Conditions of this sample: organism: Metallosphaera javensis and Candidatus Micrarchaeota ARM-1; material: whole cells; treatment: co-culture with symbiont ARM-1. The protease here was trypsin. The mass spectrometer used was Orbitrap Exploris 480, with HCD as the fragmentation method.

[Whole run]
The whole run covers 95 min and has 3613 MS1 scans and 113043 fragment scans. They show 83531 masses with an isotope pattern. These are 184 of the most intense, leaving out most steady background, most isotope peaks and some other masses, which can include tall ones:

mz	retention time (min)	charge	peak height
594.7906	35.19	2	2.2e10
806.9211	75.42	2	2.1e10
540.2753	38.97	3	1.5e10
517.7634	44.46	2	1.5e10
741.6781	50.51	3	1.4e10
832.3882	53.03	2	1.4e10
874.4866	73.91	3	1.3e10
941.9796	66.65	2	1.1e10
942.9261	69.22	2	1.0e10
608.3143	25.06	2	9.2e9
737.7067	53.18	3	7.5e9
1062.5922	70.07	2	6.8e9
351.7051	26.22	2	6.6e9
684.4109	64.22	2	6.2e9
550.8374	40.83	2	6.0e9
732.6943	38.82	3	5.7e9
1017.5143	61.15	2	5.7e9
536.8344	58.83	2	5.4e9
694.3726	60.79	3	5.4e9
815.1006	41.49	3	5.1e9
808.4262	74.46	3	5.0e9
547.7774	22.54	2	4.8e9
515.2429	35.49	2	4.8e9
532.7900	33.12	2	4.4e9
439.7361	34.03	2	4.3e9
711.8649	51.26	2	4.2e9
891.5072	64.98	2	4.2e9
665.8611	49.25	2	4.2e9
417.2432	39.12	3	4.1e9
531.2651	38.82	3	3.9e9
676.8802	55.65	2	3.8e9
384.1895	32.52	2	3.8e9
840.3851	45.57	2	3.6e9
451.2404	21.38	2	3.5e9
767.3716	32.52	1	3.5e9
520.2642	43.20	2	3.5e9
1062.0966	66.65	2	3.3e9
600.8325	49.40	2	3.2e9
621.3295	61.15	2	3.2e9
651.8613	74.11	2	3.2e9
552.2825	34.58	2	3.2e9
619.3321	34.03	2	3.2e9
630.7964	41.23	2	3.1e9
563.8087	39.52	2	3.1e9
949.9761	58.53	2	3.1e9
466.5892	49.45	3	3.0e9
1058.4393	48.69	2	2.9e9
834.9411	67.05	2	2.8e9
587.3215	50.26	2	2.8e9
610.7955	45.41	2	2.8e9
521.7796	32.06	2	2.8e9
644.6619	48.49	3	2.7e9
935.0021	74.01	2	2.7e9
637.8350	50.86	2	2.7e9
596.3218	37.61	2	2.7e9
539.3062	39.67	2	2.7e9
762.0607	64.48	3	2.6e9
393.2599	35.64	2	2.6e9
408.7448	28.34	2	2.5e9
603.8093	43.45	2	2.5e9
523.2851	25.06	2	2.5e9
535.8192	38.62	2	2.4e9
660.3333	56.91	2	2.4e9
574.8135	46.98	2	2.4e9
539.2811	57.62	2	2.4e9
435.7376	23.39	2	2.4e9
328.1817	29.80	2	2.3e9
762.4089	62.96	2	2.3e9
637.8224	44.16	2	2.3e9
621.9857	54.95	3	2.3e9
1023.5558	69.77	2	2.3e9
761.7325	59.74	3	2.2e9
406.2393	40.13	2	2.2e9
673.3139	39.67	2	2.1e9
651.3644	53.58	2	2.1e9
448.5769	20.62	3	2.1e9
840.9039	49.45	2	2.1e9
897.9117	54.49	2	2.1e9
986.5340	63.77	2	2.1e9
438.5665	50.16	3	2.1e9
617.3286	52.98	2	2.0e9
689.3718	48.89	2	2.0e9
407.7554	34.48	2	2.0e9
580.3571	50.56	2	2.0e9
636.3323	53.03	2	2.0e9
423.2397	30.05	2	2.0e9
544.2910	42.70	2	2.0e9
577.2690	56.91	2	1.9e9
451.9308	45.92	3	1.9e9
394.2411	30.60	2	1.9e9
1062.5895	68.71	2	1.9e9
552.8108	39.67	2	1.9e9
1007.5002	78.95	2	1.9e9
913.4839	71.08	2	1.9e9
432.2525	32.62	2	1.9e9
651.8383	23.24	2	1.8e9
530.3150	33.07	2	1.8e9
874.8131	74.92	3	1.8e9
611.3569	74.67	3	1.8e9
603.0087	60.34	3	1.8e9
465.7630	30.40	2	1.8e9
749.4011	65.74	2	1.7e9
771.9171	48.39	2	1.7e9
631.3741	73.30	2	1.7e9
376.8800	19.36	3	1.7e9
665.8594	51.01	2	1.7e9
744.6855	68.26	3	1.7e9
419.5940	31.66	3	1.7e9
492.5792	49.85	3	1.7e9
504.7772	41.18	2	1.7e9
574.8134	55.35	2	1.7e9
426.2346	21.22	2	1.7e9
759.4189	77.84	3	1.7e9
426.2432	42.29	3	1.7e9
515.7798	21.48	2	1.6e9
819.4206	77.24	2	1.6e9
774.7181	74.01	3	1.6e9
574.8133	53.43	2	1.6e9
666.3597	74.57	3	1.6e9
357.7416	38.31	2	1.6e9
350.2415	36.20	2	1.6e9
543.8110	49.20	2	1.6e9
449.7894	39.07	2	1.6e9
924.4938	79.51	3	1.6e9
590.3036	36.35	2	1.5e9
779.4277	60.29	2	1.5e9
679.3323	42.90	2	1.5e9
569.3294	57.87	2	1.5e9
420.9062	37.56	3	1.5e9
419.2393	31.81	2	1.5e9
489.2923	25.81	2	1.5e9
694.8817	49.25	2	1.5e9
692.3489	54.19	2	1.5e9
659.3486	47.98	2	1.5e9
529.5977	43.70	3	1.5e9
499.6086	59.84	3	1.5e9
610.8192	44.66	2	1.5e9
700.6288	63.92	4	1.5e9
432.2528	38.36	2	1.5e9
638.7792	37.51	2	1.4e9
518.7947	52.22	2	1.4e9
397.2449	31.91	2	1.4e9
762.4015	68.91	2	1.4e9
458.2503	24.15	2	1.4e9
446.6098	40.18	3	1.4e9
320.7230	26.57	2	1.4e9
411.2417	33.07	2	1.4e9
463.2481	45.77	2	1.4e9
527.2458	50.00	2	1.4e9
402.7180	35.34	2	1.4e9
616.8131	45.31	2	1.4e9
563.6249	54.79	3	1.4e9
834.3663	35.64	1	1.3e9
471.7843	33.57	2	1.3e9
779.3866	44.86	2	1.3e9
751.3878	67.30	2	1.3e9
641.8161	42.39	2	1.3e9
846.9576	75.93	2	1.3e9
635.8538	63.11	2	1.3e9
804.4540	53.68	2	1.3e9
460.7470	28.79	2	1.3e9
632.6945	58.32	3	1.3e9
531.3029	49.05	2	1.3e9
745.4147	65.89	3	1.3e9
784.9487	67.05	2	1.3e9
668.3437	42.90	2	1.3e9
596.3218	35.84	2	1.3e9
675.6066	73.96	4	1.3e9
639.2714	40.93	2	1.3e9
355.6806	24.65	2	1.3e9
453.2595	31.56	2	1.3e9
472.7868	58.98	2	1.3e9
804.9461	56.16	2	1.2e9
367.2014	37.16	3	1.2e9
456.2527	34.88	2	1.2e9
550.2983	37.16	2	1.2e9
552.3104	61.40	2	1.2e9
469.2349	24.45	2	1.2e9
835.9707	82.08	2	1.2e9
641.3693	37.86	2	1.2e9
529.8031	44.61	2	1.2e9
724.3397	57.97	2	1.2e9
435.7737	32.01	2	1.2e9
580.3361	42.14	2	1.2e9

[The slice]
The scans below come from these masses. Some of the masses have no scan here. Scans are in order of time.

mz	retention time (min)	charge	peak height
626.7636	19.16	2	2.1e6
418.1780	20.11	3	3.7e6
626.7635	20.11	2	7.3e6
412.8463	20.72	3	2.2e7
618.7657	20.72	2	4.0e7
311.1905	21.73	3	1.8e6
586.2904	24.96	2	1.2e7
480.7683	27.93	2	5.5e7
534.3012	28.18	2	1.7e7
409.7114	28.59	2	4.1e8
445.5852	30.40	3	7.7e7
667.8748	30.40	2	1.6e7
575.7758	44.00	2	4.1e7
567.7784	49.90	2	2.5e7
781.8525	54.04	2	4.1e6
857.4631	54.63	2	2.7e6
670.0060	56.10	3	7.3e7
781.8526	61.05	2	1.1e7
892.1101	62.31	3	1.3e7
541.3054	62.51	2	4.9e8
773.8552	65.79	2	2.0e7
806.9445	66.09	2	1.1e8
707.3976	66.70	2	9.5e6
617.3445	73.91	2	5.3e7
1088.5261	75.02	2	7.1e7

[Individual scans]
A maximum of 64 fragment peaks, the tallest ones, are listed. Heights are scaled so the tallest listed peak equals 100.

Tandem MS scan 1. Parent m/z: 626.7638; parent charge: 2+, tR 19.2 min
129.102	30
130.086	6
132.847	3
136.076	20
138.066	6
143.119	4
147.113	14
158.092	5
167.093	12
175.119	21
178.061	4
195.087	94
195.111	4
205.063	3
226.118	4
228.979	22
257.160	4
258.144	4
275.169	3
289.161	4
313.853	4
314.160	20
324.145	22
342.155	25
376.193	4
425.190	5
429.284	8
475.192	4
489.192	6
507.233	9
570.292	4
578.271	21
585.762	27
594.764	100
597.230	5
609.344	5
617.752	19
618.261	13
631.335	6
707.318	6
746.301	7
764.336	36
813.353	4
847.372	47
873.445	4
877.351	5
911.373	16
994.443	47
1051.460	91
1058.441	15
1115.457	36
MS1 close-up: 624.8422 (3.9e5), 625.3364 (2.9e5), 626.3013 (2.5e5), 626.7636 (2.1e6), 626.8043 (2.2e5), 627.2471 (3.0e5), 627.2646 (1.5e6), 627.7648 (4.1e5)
Marked peaks: 594.764 parent-CH4SO^2 | 195.087 b2 | 1051.460 y10-CH4SO | 847.372 y8-CH4SO | 994.443 y9-CH4SO | 1115.457 y10 | 764.336 y7 | 342.155 b3 | 324.145 b3-H2O | 175.119 y1 | 578.271 y5 | 314.160 a3 | 617.752 parent-H2O^2 | 911.373 y8 | 1058.441 y9 | 167.093 a2 | 707.318 y6 | 489.192 b4 | 425.190 b4-CH4SO | 158.092 y1-NH3 | 289.161 y2 | 205.063 internal M(ox)G
Candidates, best first: {"HGFM(ox)GESMANR": "99%"}

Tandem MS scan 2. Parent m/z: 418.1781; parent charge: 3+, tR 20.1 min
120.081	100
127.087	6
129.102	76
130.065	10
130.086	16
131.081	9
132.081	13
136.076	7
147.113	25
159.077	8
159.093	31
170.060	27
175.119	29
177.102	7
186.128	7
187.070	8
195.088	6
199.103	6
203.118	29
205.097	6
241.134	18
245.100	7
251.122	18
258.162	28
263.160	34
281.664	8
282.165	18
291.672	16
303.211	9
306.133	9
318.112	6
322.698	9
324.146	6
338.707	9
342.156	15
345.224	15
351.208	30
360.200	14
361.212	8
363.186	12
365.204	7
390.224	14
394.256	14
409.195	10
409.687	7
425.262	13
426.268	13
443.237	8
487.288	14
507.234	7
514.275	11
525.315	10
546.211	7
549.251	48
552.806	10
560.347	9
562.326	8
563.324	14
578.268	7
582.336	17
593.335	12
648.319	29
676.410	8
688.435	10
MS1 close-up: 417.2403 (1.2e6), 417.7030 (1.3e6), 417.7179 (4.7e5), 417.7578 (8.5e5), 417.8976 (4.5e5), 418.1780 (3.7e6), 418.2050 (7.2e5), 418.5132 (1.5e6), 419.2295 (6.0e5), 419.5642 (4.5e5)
Same neutral mass as scan 1, in a different charge state. Recurring here: scan 1's b2, b3, y1 and y5.
Marked peaks: 120.081 immonium F | 175.119 y1 | 342.156 b3 | 360.200 y3 | 245.100 b4^2 | 578.268 y5 | 546.211 b5 | 195.088 b2 | 324.146 b3-H2O
Candidates, best first: {"HGFM(ox)GESMANR": "85%", "HGFMGESM(ox)ANR": "10%"}

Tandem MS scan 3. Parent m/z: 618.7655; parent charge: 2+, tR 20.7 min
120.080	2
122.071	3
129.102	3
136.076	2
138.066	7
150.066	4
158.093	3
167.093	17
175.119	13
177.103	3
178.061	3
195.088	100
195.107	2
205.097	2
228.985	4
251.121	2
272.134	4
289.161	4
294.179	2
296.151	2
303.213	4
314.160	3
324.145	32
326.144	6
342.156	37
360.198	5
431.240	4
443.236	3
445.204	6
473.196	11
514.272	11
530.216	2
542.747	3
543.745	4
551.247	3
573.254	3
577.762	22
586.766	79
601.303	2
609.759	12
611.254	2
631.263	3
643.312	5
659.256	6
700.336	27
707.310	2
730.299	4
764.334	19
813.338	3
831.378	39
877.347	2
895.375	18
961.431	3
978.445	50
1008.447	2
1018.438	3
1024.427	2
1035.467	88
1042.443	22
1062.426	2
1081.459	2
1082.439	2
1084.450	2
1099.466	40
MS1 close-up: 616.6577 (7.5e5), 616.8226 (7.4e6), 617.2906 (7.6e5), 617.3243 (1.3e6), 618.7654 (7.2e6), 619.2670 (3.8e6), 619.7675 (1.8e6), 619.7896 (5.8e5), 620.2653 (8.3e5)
Against scan 2, this peptide measures about 16.00 Da lighter. Recurring here: that scan's b2, b3, y1 and y3. Moved by the same mass: that scan's b5 to 530.216.
Marked peaks: 195.088 b2 | 1099.466 y10 | 342.156 b3 | 324.145 b3-H2O | 1042.443 y9 | 764.334 y7 | 895.375 y8 | 167.093 a2 | 175.119 y1 | 609.759 parent-H2O^2 | 473.196 b4 | 445.204 a4 | 659.256 b6 | 360.198 y3 | 289.161 y2 | 272.134 y2-NH3 | 314.160 a3 | 631.263 a6 | 177.103 internal GF-CO | 158.093 y1-NH3 | 1081.459 y10-H2O | 530.216 b5 | 707.310 y6 | 205.097 internal GF | 120.080 immonium F | 1024.427 y9-H2O | 1082.439 y10-NH3
Candidates, best first: {"HGFMGESMANR": "99%"}

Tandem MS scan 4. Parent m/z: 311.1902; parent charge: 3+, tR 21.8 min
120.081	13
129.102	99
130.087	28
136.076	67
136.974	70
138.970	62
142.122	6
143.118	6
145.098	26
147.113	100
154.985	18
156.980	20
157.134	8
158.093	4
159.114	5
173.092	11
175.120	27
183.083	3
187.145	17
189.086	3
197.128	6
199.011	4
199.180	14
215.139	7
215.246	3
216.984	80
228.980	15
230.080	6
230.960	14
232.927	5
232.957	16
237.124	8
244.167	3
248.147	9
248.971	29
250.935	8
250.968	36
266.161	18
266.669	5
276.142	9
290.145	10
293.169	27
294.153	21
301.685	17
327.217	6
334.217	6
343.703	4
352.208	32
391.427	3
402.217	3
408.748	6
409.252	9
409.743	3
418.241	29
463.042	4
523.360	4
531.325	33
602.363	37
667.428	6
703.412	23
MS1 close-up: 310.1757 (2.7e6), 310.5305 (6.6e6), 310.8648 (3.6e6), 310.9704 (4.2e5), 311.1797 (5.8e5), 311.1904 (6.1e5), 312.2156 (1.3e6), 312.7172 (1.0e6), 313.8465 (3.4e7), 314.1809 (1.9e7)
Marked peaks: no assignments
Candidates, best first: unidentified

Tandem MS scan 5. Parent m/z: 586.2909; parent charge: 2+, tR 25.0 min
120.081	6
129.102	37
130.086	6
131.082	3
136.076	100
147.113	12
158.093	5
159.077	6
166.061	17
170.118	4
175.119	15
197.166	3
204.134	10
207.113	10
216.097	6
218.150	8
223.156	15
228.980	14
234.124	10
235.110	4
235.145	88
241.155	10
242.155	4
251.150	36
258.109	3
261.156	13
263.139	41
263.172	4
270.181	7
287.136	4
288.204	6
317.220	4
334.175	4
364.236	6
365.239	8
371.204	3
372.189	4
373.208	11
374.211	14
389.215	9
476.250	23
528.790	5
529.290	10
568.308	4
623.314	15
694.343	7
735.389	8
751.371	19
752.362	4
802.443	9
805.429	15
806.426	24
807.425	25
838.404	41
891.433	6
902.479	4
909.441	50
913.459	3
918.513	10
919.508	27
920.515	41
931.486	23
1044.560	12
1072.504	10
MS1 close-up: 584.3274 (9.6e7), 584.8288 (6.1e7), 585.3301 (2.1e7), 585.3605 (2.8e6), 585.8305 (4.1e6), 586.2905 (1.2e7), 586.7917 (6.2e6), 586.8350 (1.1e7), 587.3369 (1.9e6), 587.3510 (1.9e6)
Marked peaks: 136.076 immonium Y | 235.145 a2 | 909.441 y10 | 263.139 b2 | 838.404 y9 | 129.102 y1-H2O | 476.250 y5 | 751.371 y8 | 623.314 y6 | 261.156 y3 | 147.113 y1 | 204.134 y2 | 1072.504 y11 | 389.215 y4 | 159.077 internal AS | 891.433 y10-H2O | 130.086 y1-NH3 | 216.097 internal SQ | 120.081 immonium F | 334.175 b3 | 287.136 internal ASGA | 372.189 y4-NH3 | 371.204 y4-H2O | 131.082 internal AS-CO
Candidates, best first: {"VYASGAFSQGGK": "99%"}

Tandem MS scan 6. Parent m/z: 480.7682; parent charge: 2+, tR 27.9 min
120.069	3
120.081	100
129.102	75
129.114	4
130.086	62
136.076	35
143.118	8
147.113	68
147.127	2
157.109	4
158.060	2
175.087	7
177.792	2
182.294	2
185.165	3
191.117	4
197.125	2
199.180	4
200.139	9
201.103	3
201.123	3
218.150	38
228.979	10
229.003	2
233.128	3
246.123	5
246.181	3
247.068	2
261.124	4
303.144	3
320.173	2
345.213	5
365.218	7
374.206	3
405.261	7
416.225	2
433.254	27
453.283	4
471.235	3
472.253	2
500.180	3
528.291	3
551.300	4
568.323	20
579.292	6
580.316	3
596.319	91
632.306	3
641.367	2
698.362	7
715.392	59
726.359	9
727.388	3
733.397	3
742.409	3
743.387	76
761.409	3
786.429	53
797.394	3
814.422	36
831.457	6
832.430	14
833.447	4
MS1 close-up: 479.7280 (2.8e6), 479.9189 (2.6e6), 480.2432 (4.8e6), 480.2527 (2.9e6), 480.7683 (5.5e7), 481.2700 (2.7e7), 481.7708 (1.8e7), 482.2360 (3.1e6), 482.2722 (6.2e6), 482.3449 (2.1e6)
Marked peaks: 120.081 immonium F | 596.319 b4 | 743.387 b5 | 129.102 y1-H2O | 147.113 y1 | 130.086 y1-NH3 | 715.392 a5 | 786.429 a6 | 218.150 y2 | 814.422 b6 | 136.076 immonium Y | 433.254 b3 | 568.323 a4 | 200.139 y2-H2O | 726.359 b5-NH3 | 365.218 y3 | 405.261 a3 | 579.292 b4-NH3 | 129.114 a1 | 201.123 y2-NH3 | 797.394 b6-NH3 | 303.144 b2-NH3 | 472.253 parent-NH3^2 | 641.367 y5 | 320.173 b2 | 416.225 b3-NH3
Candidates, best first: {"RYLYFAK": "99%"}

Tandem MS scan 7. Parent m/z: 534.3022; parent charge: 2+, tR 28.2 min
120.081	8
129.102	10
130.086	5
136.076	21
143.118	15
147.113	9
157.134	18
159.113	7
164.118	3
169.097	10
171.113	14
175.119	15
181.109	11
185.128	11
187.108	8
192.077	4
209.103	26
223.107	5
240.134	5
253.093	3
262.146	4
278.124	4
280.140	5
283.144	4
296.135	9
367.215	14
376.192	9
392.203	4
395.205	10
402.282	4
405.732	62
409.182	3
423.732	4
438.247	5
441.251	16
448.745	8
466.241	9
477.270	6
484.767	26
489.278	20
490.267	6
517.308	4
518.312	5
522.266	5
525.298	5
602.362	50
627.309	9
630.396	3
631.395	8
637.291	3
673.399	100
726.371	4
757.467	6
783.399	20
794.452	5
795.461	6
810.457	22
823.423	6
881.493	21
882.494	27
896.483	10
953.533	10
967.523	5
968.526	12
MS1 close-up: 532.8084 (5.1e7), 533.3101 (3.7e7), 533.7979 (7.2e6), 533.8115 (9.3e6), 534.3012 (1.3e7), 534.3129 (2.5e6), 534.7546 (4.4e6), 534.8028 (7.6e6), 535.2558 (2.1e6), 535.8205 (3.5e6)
Marked peaks: 673.399 y6 | 405.732 y7^2 | 602.362 y5 | 484.767 y9^2 | 209.103 internal AH | 810.457 y7 | 881.493 y8 | 489.278 y4 | 157.134 internal AL-CO | 441.251 y8^2 | 175.119 y1 | 968.526 y9 | 181.109 internal AH-CO | 185.128 internal AL | 395.205 b4 | 169.097 b2-H2O | 296.135 internal SAH | 466.241 b5 | 376.192 y3 | 187.108 b2 | 159.113 a2 | 240.134 b3-H2O | 525.298 parent-H2O^2 | 280.140 internal AHA | 438.247 a5 | 278.124 internal SAH-H2O
Candidates, best first: {"VSAHALLNSR": "80%", "VSAHAILNSR": "20%"}

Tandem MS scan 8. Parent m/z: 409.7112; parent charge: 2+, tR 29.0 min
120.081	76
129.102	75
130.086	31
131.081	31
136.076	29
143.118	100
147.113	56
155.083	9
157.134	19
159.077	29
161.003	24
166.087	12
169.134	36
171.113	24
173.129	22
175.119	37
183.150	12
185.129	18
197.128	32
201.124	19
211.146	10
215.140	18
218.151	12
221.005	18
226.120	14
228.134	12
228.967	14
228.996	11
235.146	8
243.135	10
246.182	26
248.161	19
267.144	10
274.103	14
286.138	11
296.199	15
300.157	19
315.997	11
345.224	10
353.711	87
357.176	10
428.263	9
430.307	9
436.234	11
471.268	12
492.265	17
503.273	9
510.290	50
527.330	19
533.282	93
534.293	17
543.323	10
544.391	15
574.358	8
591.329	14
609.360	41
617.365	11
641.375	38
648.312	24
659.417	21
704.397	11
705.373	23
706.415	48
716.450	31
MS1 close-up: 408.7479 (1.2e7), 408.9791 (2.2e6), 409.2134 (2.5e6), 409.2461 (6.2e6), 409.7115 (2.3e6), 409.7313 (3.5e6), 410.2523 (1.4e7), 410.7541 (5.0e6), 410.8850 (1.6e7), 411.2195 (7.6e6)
Marked peaks: 143.118 a2 | 533.282 y4 | 120.081 immonium F | 175.119 y1 | 648.312 y5 | 171.113 b2 | 436.234 y3 | 286.138 b3 | 267.144 y4^2
Candidates, best first: {"GIDPNFR": "70%"}

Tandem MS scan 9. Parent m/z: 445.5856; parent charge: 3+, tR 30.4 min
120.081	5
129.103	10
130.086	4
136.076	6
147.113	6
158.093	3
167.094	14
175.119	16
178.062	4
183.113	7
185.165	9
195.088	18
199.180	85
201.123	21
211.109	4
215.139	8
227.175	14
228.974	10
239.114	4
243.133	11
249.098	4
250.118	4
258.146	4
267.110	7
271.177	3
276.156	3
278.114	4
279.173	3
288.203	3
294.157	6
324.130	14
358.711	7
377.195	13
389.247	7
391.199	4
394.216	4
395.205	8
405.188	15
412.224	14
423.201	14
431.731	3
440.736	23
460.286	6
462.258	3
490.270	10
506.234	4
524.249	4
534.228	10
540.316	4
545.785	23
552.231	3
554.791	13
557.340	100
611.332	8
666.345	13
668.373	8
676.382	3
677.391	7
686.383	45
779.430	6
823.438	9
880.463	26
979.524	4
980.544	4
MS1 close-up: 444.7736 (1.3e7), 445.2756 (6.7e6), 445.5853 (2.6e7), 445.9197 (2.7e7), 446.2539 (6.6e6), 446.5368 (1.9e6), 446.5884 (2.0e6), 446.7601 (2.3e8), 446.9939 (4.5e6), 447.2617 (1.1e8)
Marked peaks: 557.340 y5 | 199.180 a2 | 686.383 y6 | 880.463 y8 | 440.736 y8^2 | 545.785 y10-H2O^2 | 195.088 internal GH | 175.119 y1 | 412.224 y7^2 | 227.175 b2 | 324.130 internal GHE | 167.094 internal GH-CO | 423.201 internal EVGH | 554.791 y10^2 | 243.133 internal IE | 490.270 y9^2 | 823.438 y7 | 611.332 y11^2 | 215.139 internal TI | 668.373 y6-H2O | 389.247 y3 | 267.110 internal HE | 294.157 internal VGH | 460.286 y4 | 249.098 internal HE-H2O | 979.524 y9 | 540.316 y5-NH3 | 239.114 internal HE-CO | 288.203 y2 | 279.173 y5^2 | 158.093 y1-NH3 | 271.177 y2-NH3 | 431.731 y8-H2O^2
Candidates, best first: {"LIEVGHEPATIR": "99%"}

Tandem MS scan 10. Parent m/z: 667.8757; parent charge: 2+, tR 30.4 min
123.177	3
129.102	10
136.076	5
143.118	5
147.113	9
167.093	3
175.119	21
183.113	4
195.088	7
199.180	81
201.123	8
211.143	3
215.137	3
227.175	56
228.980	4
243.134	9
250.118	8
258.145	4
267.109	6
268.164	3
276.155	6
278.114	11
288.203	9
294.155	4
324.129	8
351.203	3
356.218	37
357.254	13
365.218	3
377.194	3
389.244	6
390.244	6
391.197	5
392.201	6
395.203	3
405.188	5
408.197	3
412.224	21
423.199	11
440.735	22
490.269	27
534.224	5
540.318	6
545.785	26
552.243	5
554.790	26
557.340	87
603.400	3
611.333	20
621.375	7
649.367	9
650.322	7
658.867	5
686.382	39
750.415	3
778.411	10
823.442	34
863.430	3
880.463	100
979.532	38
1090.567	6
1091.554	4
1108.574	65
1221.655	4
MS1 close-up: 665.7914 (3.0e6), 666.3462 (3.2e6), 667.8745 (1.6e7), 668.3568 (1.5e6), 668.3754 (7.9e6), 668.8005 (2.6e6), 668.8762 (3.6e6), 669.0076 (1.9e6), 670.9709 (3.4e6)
Same neutral mass as scan 9, at another charge and at about the same time. Shared peaks include that scan's y7, y7^2, y8, y8^2, y9, y9^2, y10^2 and y11^2.
Marked peaks: 880.463 y8 | 557.340 y5 | 199.180 a2 | 1108.574 y10 | 227.175 b2 | 686.382 y6 | 979.532 y9 | 356.218 b3 | 823.442 y7 | 490.269 y9^2 | 554.790 y10^2 | 545.785 y10-H2O^2 | 440.735 y8^2 | 412.224 y7^2 | 175.119 y1 | 611.333 y11^2 | 423.199 internal EVGH | 778.411 b7 | 243.134 internal IE | 649.367 b6 | 288.203 y2 | 324.129 internal GHE | 621.375 a6 | 195.088 internal GH | 267.109 internal HE | 1090.567 y10-H2O | 540.318 y5-NH3 | 658.867 parent-H2O^2 | 294.155 internal VGH | 1091.554 y10-NH3 | 1221.655 y11 | 167.093 internal GH-CO | 750.415 a7 | 215.137 internal TI | 863.430 y8-NH3
Candidates, best first: {"LIEVGHEPATIR": "99%"}

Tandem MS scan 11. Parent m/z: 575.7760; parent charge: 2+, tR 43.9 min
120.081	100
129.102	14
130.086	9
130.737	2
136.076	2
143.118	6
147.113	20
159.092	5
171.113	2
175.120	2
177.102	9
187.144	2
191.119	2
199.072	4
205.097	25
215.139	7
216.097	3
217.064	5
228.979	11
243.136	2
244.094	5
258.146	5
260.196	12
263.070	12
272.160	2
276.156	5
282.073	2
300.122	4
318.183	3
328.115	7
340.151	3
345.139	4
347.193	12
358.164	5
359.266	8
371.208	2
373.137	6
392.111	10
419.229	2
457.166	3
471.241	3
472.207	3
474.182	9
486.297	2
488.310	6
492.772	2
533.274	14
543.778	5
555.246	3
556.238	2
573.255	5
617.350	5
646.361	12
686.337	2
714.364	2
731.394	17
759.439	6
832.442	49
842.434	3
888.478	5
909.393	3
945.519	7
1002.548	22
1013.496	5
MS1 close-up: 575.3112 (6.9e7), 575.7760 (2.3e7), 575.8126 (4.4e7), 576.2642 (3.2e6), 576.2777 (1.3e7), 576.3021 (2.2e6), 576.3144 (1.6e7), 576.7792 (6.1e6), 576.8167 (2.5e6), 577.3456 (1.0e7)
Marked peaks: 147.113 y1 | 129.102 y1-H2O | 533.274 y4 | 646.361 y5 | 263.070 b2 | 347.193 y3 | 392.111 b3 | 130.086 y1-NH3 | 328.115 b3-CH4SO | 759.439 y6 | 159.092 immonium W | 276.156 y2 | 258.146 y2-H2O | 888.478 y7 | 543.778 parent-CH4SO^2 | 358.164 internal DEI | 199.072 b2-CH4SO | 340.151 internal DEI-H2O | 371.208 internal LWA
Candidates, best first: {"M(ox)DEILWAEK": "99%"}

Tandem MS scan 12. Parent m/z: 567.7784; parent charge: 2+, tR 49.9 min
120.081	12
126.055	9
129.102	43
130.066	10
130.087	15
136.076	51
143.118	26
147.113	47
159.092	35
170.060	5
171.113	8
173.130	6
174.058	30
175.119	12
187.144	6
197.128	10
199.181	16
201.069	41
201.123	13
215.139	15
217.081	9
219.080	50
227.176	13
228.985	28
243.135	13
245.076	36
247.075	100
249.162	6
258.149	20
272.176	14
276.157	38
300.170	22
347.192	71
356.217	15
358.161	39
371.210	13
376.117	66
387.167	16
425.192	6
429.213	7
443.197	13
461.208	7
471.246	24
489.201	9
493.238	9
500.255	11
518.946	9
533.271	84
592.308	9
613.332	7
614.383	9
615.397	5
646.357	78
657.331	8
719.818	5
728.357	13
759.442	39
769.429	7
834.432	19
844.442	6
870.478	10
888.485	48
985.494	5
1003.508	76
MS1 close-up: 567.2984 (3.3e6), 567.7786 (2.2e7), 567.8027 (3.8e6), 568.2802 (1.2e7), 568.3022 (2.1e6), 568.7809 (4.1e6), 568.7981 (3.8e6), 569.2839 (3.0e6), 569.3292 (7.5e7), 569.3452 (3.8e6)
Against scan 11, this peptide measures about 16.00 Da lighter. The peaks in common include scan 11's y1, y2, y3, y4, y5, y6 and y7. Moved by the same mass: scan 11's b2 to 247.075, b3 to 376.117.
Marked peaks: 247.075 b2 | 533.271 y4 | 646.357 y5 | 1003.508 y8 | 347.192 y3 | 376.117 b3 | 219.080 a2 | 888.485 y7 | 147.113 y1 | 129.102 y1-H2O | 358.161 internal DEI | 759.442 y6 | 276.157 y2 | 245.076 internal DE | 159.092 immonium W | 471.246 internal DEIL | 300.170 internal LW | 258.149 y2-H2O | 387.167 internal WAE | 199.181 internal IL-CO | 130.087 y1-NH3 | 356.217 internal EIL | 215.139 internal EI-CO | 272.176 internal LW-CO | 243.135 internal EI | 227.176 internal IL | 371.210 internal LWA | 870.478 y7-H2O | 217.081 internal DE-CO | 489.201 b4 | 461.208 a4 | 985.494 y8-H2O
Candidates, best first: {"MDEILWAEK": "99%"}

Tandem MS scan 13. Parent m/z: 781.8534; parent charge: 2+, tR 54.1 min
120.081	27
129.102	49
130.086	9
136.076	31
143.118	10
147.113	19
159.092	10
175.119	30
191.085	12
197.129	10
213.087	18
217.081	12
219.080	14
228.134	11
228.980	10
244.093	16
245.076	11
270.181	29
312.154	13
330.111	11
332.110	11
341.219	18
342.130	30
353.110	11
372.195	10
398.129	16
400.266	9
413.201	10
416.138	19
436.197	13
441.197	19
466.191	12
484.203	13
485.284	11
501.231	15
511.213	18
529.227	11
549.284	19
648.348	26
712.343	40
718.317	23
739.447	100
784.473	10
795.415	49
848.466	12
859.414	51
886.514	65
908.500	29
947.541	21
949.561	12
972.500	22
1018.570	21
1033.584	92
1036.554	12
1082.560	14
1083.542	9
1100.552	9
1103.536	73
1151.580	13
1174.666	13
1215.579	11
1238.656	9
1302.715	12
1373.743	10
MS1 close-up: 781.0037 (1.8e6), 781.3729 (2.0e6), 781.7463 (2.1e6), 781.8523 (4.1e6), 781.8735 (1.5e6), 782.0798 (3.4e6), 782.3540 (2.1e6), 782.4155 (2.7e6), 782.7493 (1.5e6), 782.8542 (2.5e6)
Marked peaks: 859.414 y6 | 795.415 y6-CH4SO | 712.343 y5 | 136.076 immonium Y | 175.119 y1 | 908.500 y7-CH4SO | 120.081 immonium F | 648.348 y5-CH4SO | 972.500 y7 | 549.284 y4 | 219.080 b2 | 436.197 y3 | 1151.580 y9-CH4SO | 191.085 a2 | 1036.554 y8-CH4SO | 1215.579 y9 | 485.284 y4-CH4SO | 332.110 internal SED | 330.111 b3-H2O | 1083.542 y8-NH3 | 1100.552 y8
Candidates, best first: {"MSEDQLFYLM(ox)NR": "99%"}

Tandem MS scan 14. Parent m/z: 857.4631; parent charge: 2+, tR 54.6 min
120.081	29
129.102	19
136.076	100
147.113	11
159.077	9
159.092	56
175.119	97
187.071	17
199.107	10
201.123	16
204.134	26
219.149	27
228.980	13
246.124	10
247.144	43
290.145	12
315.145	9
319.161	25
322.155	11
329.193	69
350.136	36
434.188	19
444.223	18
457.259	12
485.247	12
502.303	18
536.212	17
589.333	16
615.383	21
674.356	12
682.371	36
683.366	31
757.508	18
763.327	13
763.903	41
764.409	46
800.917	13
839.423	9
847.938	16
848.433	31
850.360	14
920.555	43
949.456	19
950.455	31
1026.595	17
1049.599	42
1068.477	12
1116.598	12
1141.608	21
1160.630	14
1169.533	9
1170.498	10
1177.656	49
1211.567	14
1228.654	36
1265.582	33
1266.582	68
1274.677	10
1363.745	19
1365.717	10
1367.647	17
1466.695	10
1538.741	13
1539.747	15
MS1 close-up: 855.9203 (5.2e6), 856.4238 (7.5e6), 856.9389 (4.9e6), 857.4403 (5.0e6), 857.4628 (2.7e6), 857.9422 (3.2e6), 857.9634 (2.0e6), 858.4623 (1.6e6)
Marked peaks: 159.092 immonium W | 129.102 y1-H2O | 800.917 y15^2 | 1116.598 y10 | 457.259 y9-NH3^2 | 147.113 y1 | 1274.677 y12
Candidates, best first: {"IPTQSAWQTGALLAEK": "90%"}

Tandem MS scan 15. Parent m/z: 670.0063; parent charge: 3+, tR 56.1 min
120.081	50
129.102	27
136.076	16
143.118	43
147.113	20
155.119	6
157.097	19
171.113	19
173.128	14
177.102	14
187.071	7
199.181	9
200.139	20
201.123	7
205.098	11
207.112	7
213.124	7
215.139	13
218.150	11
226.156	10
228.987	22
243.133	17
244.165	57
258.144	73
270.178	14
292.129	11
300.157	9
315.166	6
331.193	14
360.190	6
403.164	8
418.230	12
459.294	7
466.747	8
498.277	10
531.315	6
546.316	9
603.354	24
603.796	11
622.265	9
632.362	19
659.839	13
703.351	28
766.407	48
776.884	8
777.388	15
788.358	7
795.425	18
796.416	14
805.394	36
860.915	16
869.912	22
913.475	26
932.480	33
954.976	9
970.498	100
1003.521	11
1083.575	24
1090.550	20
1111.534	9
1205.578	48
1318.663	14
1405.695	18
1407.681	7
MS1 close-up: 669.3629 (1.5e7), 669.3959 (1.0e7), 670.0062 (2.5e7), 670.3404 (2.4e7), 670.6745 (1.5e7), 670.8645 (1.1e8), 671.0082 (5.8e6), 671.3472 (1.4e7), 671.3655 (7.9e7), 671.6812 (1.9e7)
Marked peaks: 244.165 y2 | 120.081 immonium F | 1205.578 y11 | 143.118 internal GI-CO | 805.394 y15^2 | 932.480 y8 | 703.351 y13^2 | 129.102 a2 | 869.912 y16^2 | 147.113 y1 | 1090.550 y10 | 632.362 y6 | 171.113 internal GI | 157.097 b2 | 795.425 y7 | 1405.695 y13 | 243.133 internal IE | 136.076 immonium Y | 860.915 y16-H2O^2 | 777.388 y14^2 isotope | 1318.663 y12 | 270.178 b3 | 173.128 internal SI-CO | 177.102 internal GF-CO | 215.139 internal TL | 659.839 y12^2 | 418.230 y4 | 1003.521 y9 | 205.098 internal GF | 292.129 internal GFS | 226.156 y2-H2O | 300.157 internal GIE | 954.976 y18^2 | 776.884 y14^2 | 466.747 y8^2 | 187.071 internal EG | 201.123 internal SI | 531.315 y5
Candidates, best first: {"VGIEGFSIDSAHYTLSSPK": "99%"}

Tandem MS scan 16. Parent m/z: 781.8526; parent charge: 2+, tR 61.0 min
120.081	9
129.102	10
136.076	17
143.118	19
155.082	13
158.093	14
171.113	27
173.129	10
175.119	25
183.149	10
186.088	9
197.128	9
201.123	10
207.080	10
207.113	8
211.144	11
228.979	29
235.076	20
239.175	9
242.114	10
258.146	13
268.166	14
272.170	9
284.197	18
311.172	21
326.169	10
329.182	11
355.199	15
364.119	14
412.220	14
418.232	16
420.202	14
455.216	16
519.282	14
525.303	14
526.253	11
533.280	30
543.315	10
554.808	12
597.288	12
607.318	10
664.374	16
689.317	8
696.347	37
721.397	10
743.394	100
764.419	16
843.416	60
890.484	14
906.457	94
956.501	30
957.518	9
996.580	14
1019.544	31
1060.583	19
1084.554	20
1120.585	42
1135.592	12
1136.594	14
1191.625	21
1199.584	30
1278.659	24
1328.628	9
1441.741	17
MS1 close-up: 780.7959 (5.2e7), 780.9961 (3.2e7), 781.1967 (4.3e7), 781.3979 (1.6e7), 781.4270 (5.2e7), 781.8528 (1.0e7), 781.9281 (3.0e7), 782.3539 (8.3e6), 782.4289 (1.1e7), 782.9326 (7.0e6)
Marked peaks: 843.416 y6 | 696.347 y5 | 956.501 y7 | 533.280 y4 | 1199.584 y9 | 175.119 y1 | 235.076 b2 | 1084.554 y8 | 136.076 immonium Y | 364.119 b3 | 158.093 y1-NH3 | 420.202 y3 | 207.080 a2 | 120.081 immonium F | 1328.628 y10
Candidates, best first: {"M(ox)SEDQLFYLMNR": "99%"}

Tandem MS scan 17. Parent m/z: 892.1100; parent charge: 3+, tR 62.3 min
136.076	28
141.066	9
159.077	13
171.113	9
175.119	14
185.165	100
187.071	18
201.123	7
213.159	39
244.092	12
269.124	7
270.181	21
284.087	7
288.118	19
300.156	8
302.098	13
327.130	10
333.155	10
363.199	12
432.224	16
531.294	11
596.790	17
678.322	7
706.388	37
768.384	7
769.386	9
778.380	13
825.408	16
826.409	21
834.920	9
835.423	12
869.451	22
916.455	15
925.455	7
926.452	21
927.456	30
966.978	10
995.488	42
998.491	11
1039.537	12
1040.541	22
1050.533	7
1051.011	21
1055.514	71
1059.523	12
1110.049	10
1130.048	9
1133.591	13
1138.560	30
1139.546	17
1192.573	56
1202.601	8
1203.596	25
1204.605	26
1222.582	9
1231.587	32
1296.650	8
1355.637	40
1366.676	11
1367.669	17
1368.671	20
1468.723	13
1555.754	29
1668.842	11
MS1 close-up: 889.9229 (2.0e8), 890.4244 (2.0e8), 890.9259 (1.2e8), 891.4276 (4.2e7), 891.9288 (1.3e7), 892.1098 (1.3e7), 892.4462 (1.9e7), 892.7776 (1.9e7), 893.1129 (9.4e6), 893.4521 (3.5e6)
Marked peaks: 185.165 a2 | 1055.514 y9 | 1192.573 y10 | 995.488 y17^2 | 1355.637 y11 | 213.159 b2 | 706.388 y6 | 1231.587 y22^2 | 1138.560 y20^2 | 1555.754 y13 | 136.076 immonium Y | 869.451 y7 | 1051.011 y18-NH3^2 | 270.181 b3 | 288.118 internal EGT | 187.071 internal GE | 596.790 y10^2 | 825.408 b9-H2O | 916.455 y15^2 | 175.119 y1 | 1468.723 y12 | 778.380 y13^2 | 159.077 internal GT | 363.199 y3 | 244.092 internal GEG | 835.423 y14^2 isotope | 1059.523 y18^2 | 1668.842 y14 | 998.491 y8 | 966.978 y16^2 | 1110.049 y19^2 | 1222.582 y22-H2O^2 | 834.920 y14^2 | 141.066 internal GT-H2O | 171.113 internal LG | 1130.048 y20-NH3^2 | 300.156 internal LGE | 678.322 y11^2 | 201.123 internal LS
Candidates, best first: {"VLGEGTQGTYLSLYHGEYPFVTSR": "99%"}

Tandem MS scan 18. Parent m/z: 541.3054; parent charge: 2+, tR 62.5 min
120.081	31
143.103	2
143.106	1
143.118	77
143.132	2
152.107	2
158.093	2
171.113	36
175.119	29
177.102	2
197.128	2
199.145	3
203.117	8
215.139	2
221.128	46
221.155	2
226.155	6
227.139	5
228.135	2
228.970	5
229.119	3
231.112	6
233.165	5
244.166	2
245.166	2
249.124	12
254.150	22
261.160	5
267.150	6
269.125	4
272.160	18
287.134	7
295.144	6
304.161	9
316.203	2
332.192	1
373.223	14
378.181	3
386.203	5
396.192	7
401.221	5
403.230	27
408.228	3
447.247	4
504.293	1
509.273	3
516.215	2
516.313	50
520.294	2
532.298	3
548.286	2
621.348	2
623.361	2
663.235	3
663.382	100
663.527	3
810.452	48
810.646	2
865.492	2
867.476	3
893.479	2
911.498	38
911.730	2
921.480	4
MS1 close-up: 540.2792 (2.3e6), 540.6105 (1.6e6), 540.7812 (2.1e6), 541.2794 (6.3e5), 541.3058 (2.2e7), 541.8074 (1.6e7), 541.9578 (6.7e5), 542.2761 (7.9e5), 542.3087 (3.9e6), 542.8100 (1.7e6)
Marked peaks: 663.382 y5 | 143.118 a2 | 516.313 y4 | 810.452 y6 | 221.128 internal TF-CO | 911.498 y7 | 171.113 b2 | 120.081 immonium F | 175.119 y1 | 403.230 y3 | 254.150 b3-H2O | 272.160 b3 | 249.124 internal TF | 304.161 y2 | 287.134 y2-NH3 | 396.192 internal TFF | 295.144 internal FF | 267.150 internal FF-CO | 231.112 internal TF-H2O | 386.203 y3-NH3 | 233.165 internal FI-CO | 401.221 b4-H2O | 261.160 internal FI | 447.247 y7-H2O^2 | 229.119 internal VE | 408.228 internal FFI | 509.273 internal LTFF | 532.298 parent-H2O^2 | 378.181 internal TFF-H2O | 215.139 internal LT | 893.479 y7-H2O | 158.093 y1-NH3 | 197.128 internal LT-H2O | 548.286 b5-H2O | 244.166 a3 | 332.192 y5^2
Candidates, best first: {"GLTFFIVER": "99%"}

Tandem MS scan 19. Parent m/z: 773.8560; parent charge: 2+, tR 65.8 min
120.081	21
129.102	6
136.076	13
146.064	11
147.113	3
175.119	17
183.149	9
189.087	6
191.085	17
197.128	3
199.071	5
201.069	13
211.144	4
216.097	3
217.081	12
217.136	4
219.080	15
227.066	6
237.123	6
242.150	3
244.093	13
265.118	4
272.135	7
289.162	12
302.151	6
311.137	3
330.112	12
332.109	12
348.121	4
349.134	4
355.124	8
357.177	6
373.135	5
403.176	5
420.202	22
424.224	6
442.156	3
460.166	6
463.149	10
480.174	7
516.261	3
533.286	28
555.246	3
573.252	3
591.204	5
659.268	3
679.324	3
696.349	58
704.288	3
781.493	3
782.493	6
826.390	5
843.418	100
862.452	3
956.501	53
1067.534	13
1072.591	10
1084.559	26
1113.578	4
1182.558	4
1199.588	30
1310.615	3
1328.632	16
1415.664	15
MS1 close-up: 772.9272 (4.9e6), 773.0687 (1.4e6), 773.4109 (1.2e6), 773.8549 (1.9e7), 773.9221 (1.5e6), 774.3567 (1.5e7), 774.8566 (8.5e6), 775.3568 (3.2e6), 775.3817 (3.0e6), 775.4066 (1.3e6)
Compared with scan 16, this peptide measures about 15.99 Da lighter. The peaks in common include that scan's y3, y4, y5, y6, y7, y8, y9 and y10. Moved by the same mass: that scan's b2 to 219.080, b3 to 348.121.
Marked peaks: 843.418 y6 | 696.349 y5 | 956.501 y7 | 1199.588 y9 | 533.286 y4 | 1084.559 y8 | 420.202 y3 | 120.081 immonium F | 175.119 y1 | 191.085 a2 | 1328.632 y10 | 1415.664 y11 | 219.080 b2 | 244.093 internal DQ | 201.069 b2-H2O | 136.076 immonium Y | 1067.534 y8-NH3 | 217.081 internal SE | 332.109 internal SED | 289.162 y2 | 330.112 b3-H2O | 463.149 b4 | 355.124 internal EDQ-H2O | 272.135 y2-NH3 | 460.166 internal SEDQ | 357.177 internal DQL | 189.087 internal SE-CO | 424.224 internal LFY | 373.135 internal EDQ | 199.071 internal SE-H2O | 403.176 y3-NH3 | 591.204 b5 | 826.390 y6-NH3 | 1182.558 y9-NH3 | 348.121 b3 | 311.137 internal FY | 216.097 internal DQ-CO | 679.324 y5-NH3 | 1310.615 y10-H2O | 516.261 y4-NH3 | 242.150 internal QL | 704.288 b6
Candidates, best first: {"MSEDQLFYLMNR": "99%"}

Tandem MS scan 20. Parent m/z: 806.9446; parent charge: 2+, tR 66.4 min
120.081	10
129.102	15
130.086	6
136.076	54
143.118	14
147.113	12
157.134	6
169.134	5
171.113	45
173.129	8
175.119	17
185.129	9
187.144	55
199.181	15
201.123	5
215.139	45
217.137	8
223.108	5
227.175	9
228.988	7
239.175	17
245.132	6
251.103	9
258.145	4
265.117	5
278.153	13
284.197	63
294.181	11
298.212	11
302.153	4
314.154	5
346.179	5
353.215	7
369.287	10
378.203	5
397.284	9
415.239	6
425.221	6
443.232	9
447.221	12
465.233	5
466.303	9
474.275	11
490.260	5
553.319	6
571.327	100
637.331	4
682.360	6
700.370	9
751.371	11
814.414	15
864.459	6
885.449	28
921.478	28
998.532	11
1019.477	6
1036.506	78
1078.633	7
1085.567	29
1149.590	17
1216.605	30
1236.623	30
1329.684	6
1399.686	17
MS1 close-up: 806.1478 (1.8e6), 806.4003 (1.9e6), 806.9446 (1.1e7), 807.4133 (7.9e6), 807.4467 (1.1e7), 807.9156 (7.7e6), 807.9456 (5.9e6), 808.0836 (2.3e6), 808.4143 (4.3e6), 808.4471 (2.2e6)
Marked peaks: 571.327 y5 | 284.197 b3 | 171.113 b2 | 1216.605 y11 | 1085.567 y10 | 885.449 y8 | 199.181 internal LI-CO | 814.414 y7 | 129.102 y1-H2O | 143.118 a2 | 278.153 y2 | 147.113 y1 | 474.275 y4 | 998.532 y9 | 298.212 internal ALI | 294.181 internal PPV | 369.287 a4 | 443.232 y8^2 | 397.284 b4 | 185.129 internal AL | 227.175 internal LI | 700.370 y6 | 173.129 internal SL-CO | 217.137 internal IM-CO | 157.134 internal AL-CO | 682.360 y6-H2O | 425.221 internal PPVM | 130.086 y1-NH3 | 245.132 internal IM | 1329.684 y12 | 201.123 internal SL
Candidates, best first: {"VALIMSLANEPPVMK": "99%"}

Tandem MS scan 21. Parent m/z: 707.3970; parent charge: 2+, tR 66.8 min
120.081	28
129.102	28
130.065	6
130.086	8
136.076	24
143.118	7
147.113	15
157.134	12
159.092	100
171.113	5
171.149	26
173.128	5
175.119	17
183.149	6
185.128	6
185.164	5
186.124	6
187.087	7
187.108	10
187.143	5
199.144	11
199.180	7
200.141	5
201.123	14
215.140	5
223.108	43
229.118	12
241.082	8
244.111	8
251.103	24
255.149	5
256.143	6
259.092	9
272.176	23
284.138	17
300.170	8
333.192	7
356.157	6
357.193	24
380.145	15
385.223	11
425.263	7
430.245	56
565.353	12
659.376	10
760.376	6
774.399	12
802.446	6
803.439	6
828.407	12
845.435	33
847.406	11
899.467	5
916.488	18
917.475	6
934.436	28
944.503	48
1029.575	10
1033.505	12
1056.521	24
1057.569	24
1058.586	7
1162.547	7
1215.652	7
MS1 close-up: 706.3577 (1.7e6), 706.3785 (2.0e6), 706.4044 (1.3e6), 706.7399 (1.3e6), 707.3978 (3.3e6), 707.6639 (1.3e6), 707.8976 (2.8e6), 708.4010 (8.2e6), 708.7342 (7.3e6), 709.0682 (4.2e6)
Marked peaks: 159.092 immonium W | 430.245 y3 | 129.102 y1-H2O | 171.149 a2 | 916.488 y8 | 147.113 y1 | 199.144 b2 | 385.223 b3 | 1029.575 y9 | 130.086 y1-NH3 | 1215.652 y10 | 333.192 y2 | 802.446 y7 | 899.467 y8-NH3
Candidates, best first: {"VVWLNTSAIPWK": "99%"}
Apparently also in the isolation window: LGWIVADEEIIR, 2+, precursor 707.39. Ions: 171.113 b2 | 175.119 y1 | 357.193 b3 | 659.376 y5 | 774.399 y6 | 845.435 y7 | 944.503 y8

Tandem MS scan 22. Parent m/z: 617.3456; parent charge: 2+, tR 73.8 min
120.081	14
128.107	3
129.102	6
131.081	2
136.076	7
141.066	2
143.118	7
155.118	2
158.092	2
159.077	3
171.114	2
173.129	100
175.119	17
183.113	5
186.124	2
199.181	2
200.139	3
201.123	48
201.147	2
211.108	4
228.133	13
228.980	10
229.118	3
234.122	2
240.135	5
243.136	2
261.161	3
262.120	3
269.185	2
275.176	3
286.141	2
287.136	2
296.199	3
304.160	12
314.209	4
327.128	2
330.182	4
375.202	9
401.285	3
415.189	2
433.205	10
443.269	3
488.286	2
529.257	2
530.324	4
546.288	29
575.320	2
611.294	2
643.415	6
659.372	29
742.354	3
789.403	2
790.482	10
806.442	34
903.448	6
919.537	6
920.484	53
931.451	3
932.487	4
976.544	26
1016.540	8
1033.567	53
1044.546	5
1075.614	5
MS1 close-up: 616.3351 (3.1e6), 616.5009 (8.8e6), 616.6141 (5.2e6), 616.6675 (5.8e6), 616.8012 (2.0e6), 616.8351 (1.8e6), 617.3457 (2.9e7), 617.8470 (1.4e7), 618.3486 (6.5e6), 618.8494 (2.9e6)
Marked peaks: 173.129 a2 | 1033.567 y8 | 920.484 y7 | 201.123 b2 | 806.442 y6 | 659.372 y5 | 546.288 y4 | 175.119 y1 | 120.081 immonium F | 228.133 internal LN | 304.160 y2 | 433.205 y3 | 375.202 internal LNF | 1016.540 y8-NH3 | 183.113 b2-H2O | 314.209 b3 | 200.139 internal LN-CO | 262.120 internal NF | 261.161 internal FL | 296.199 b3-H2O | 234.122 internal NF-CO | 529.257 y4-NH3 | 488.286 internal ILNF | 243.136 internal LE | 158.092 y1-NH3 | 287.136 y2-NH3 | 415.189 y3-H2O | 575.320 b5
Candidates, best first: {"SILNFLLEER": "99%"}

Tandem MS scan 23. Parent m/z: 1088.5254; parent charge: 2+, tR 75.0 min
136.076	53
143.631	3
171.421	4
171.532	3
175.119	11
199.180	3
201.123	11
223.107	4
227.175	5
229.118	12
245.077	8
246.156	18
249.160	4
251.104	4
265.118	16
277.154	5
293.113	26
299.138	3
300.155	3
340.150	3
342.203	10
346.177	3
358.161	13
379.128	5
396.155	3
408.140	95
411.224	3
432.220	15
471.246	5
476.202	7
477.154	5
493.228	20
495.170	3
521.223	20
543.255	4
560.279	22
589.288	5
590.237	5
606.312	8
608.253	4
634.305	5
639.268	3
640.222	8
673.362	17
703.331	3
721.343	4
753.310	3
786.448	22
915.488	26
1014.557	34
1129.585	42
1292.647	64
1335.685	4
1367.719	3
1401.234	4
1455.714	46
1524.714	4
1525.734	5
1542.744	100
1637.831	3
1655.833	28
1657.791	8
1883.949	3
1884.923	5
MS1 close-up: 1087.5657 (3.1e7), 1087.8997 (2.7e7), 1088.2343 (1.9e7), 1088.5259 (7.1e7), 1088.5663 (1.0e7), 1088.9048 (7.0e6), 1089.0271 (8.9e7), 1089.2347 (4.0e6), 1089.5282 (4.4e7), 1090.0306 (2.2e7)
Marked peaks: 1542.744 y13 | 408.140 b3 | 1292.647 y11 | 136.076 immonium Y | 1455.714 y12 | 1129.585 y10 | 1014.557 y9 | 1655.833 y14 | 293.113 b2 | 915.488 y8 | 560.279 y5 | 786.448 y7 | 521.223 b4 | 493.228 a4 | 246.156 y2 | 673.362 y6 | 265.118 a2 | 432.220 y4 | 358.161 internal EDL | 229.118 internal DL | 175.119 y1 | 201.123 internal LS | 342.203 internal DLL | 245.077 internal ED | 606.312 a5 | 471.246 internal EDLL | 634.305 b5 | 227.175 internal LL | 543.255 y5-NH3 | 223.107 internal SY-CO | 721.343 b6 | 251.104 internal SY | 340.150 internal EDL-H2O | 703.331 b6-H2O | 199.180 internal LL-CO | 1883.949 y16
Candidates, best first: {"YEDLLSYYDVELIQGEAR": "99%"}

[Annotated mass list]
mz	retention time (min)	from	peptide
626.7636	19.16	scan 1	HGFM(ox)GESMANR
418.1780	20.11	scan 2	HGFM(ox)GESMANR (site uncertain)
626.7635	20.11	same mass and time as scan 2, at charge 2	HGFM(ox)GESMANR (site uncertain)
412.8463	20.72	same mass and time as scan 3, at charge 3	HGFMGESMANR
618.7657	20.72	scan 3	HGFMGESMANR
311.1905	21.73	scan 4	unknown
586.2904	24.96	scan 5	VYASGAFSQGGK
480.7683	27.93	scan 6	RYLYFAK
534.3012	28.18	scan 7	VSAHALLNSR (I or L uncertain)
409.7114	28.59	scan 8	GIDPNFR (uncertain)
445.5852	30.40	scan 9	LIEVGHEPATIR
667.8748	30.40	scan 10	LIEVGHEPATIR
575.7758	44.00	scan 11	M(ox)DEILWAEK
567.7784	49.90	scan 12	MDEILWAEK
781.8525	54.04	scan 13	MSEDQLFYLM(ox)NR
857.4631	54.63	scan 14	IPTQSAWQTGALLAEK
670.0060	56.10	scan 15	VGIEGFSIDSAHYTLSSPK
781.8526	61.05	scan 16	M(ox)SEDQLFYLMNR
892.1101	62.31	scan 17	VLGEGTQGTYLSLYHGEYPFVTSR
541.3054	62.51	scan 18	GLTFFIVER
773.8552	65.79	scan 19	MSEDQLFYLMNR
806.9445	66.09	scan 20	VALIMSLANEPPVMK
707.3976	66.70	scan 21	VVWLNTSAIPWK
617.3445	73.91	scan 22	SILNFLLEER
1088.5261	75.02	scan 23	YEDLLSYYDVELIQGEAR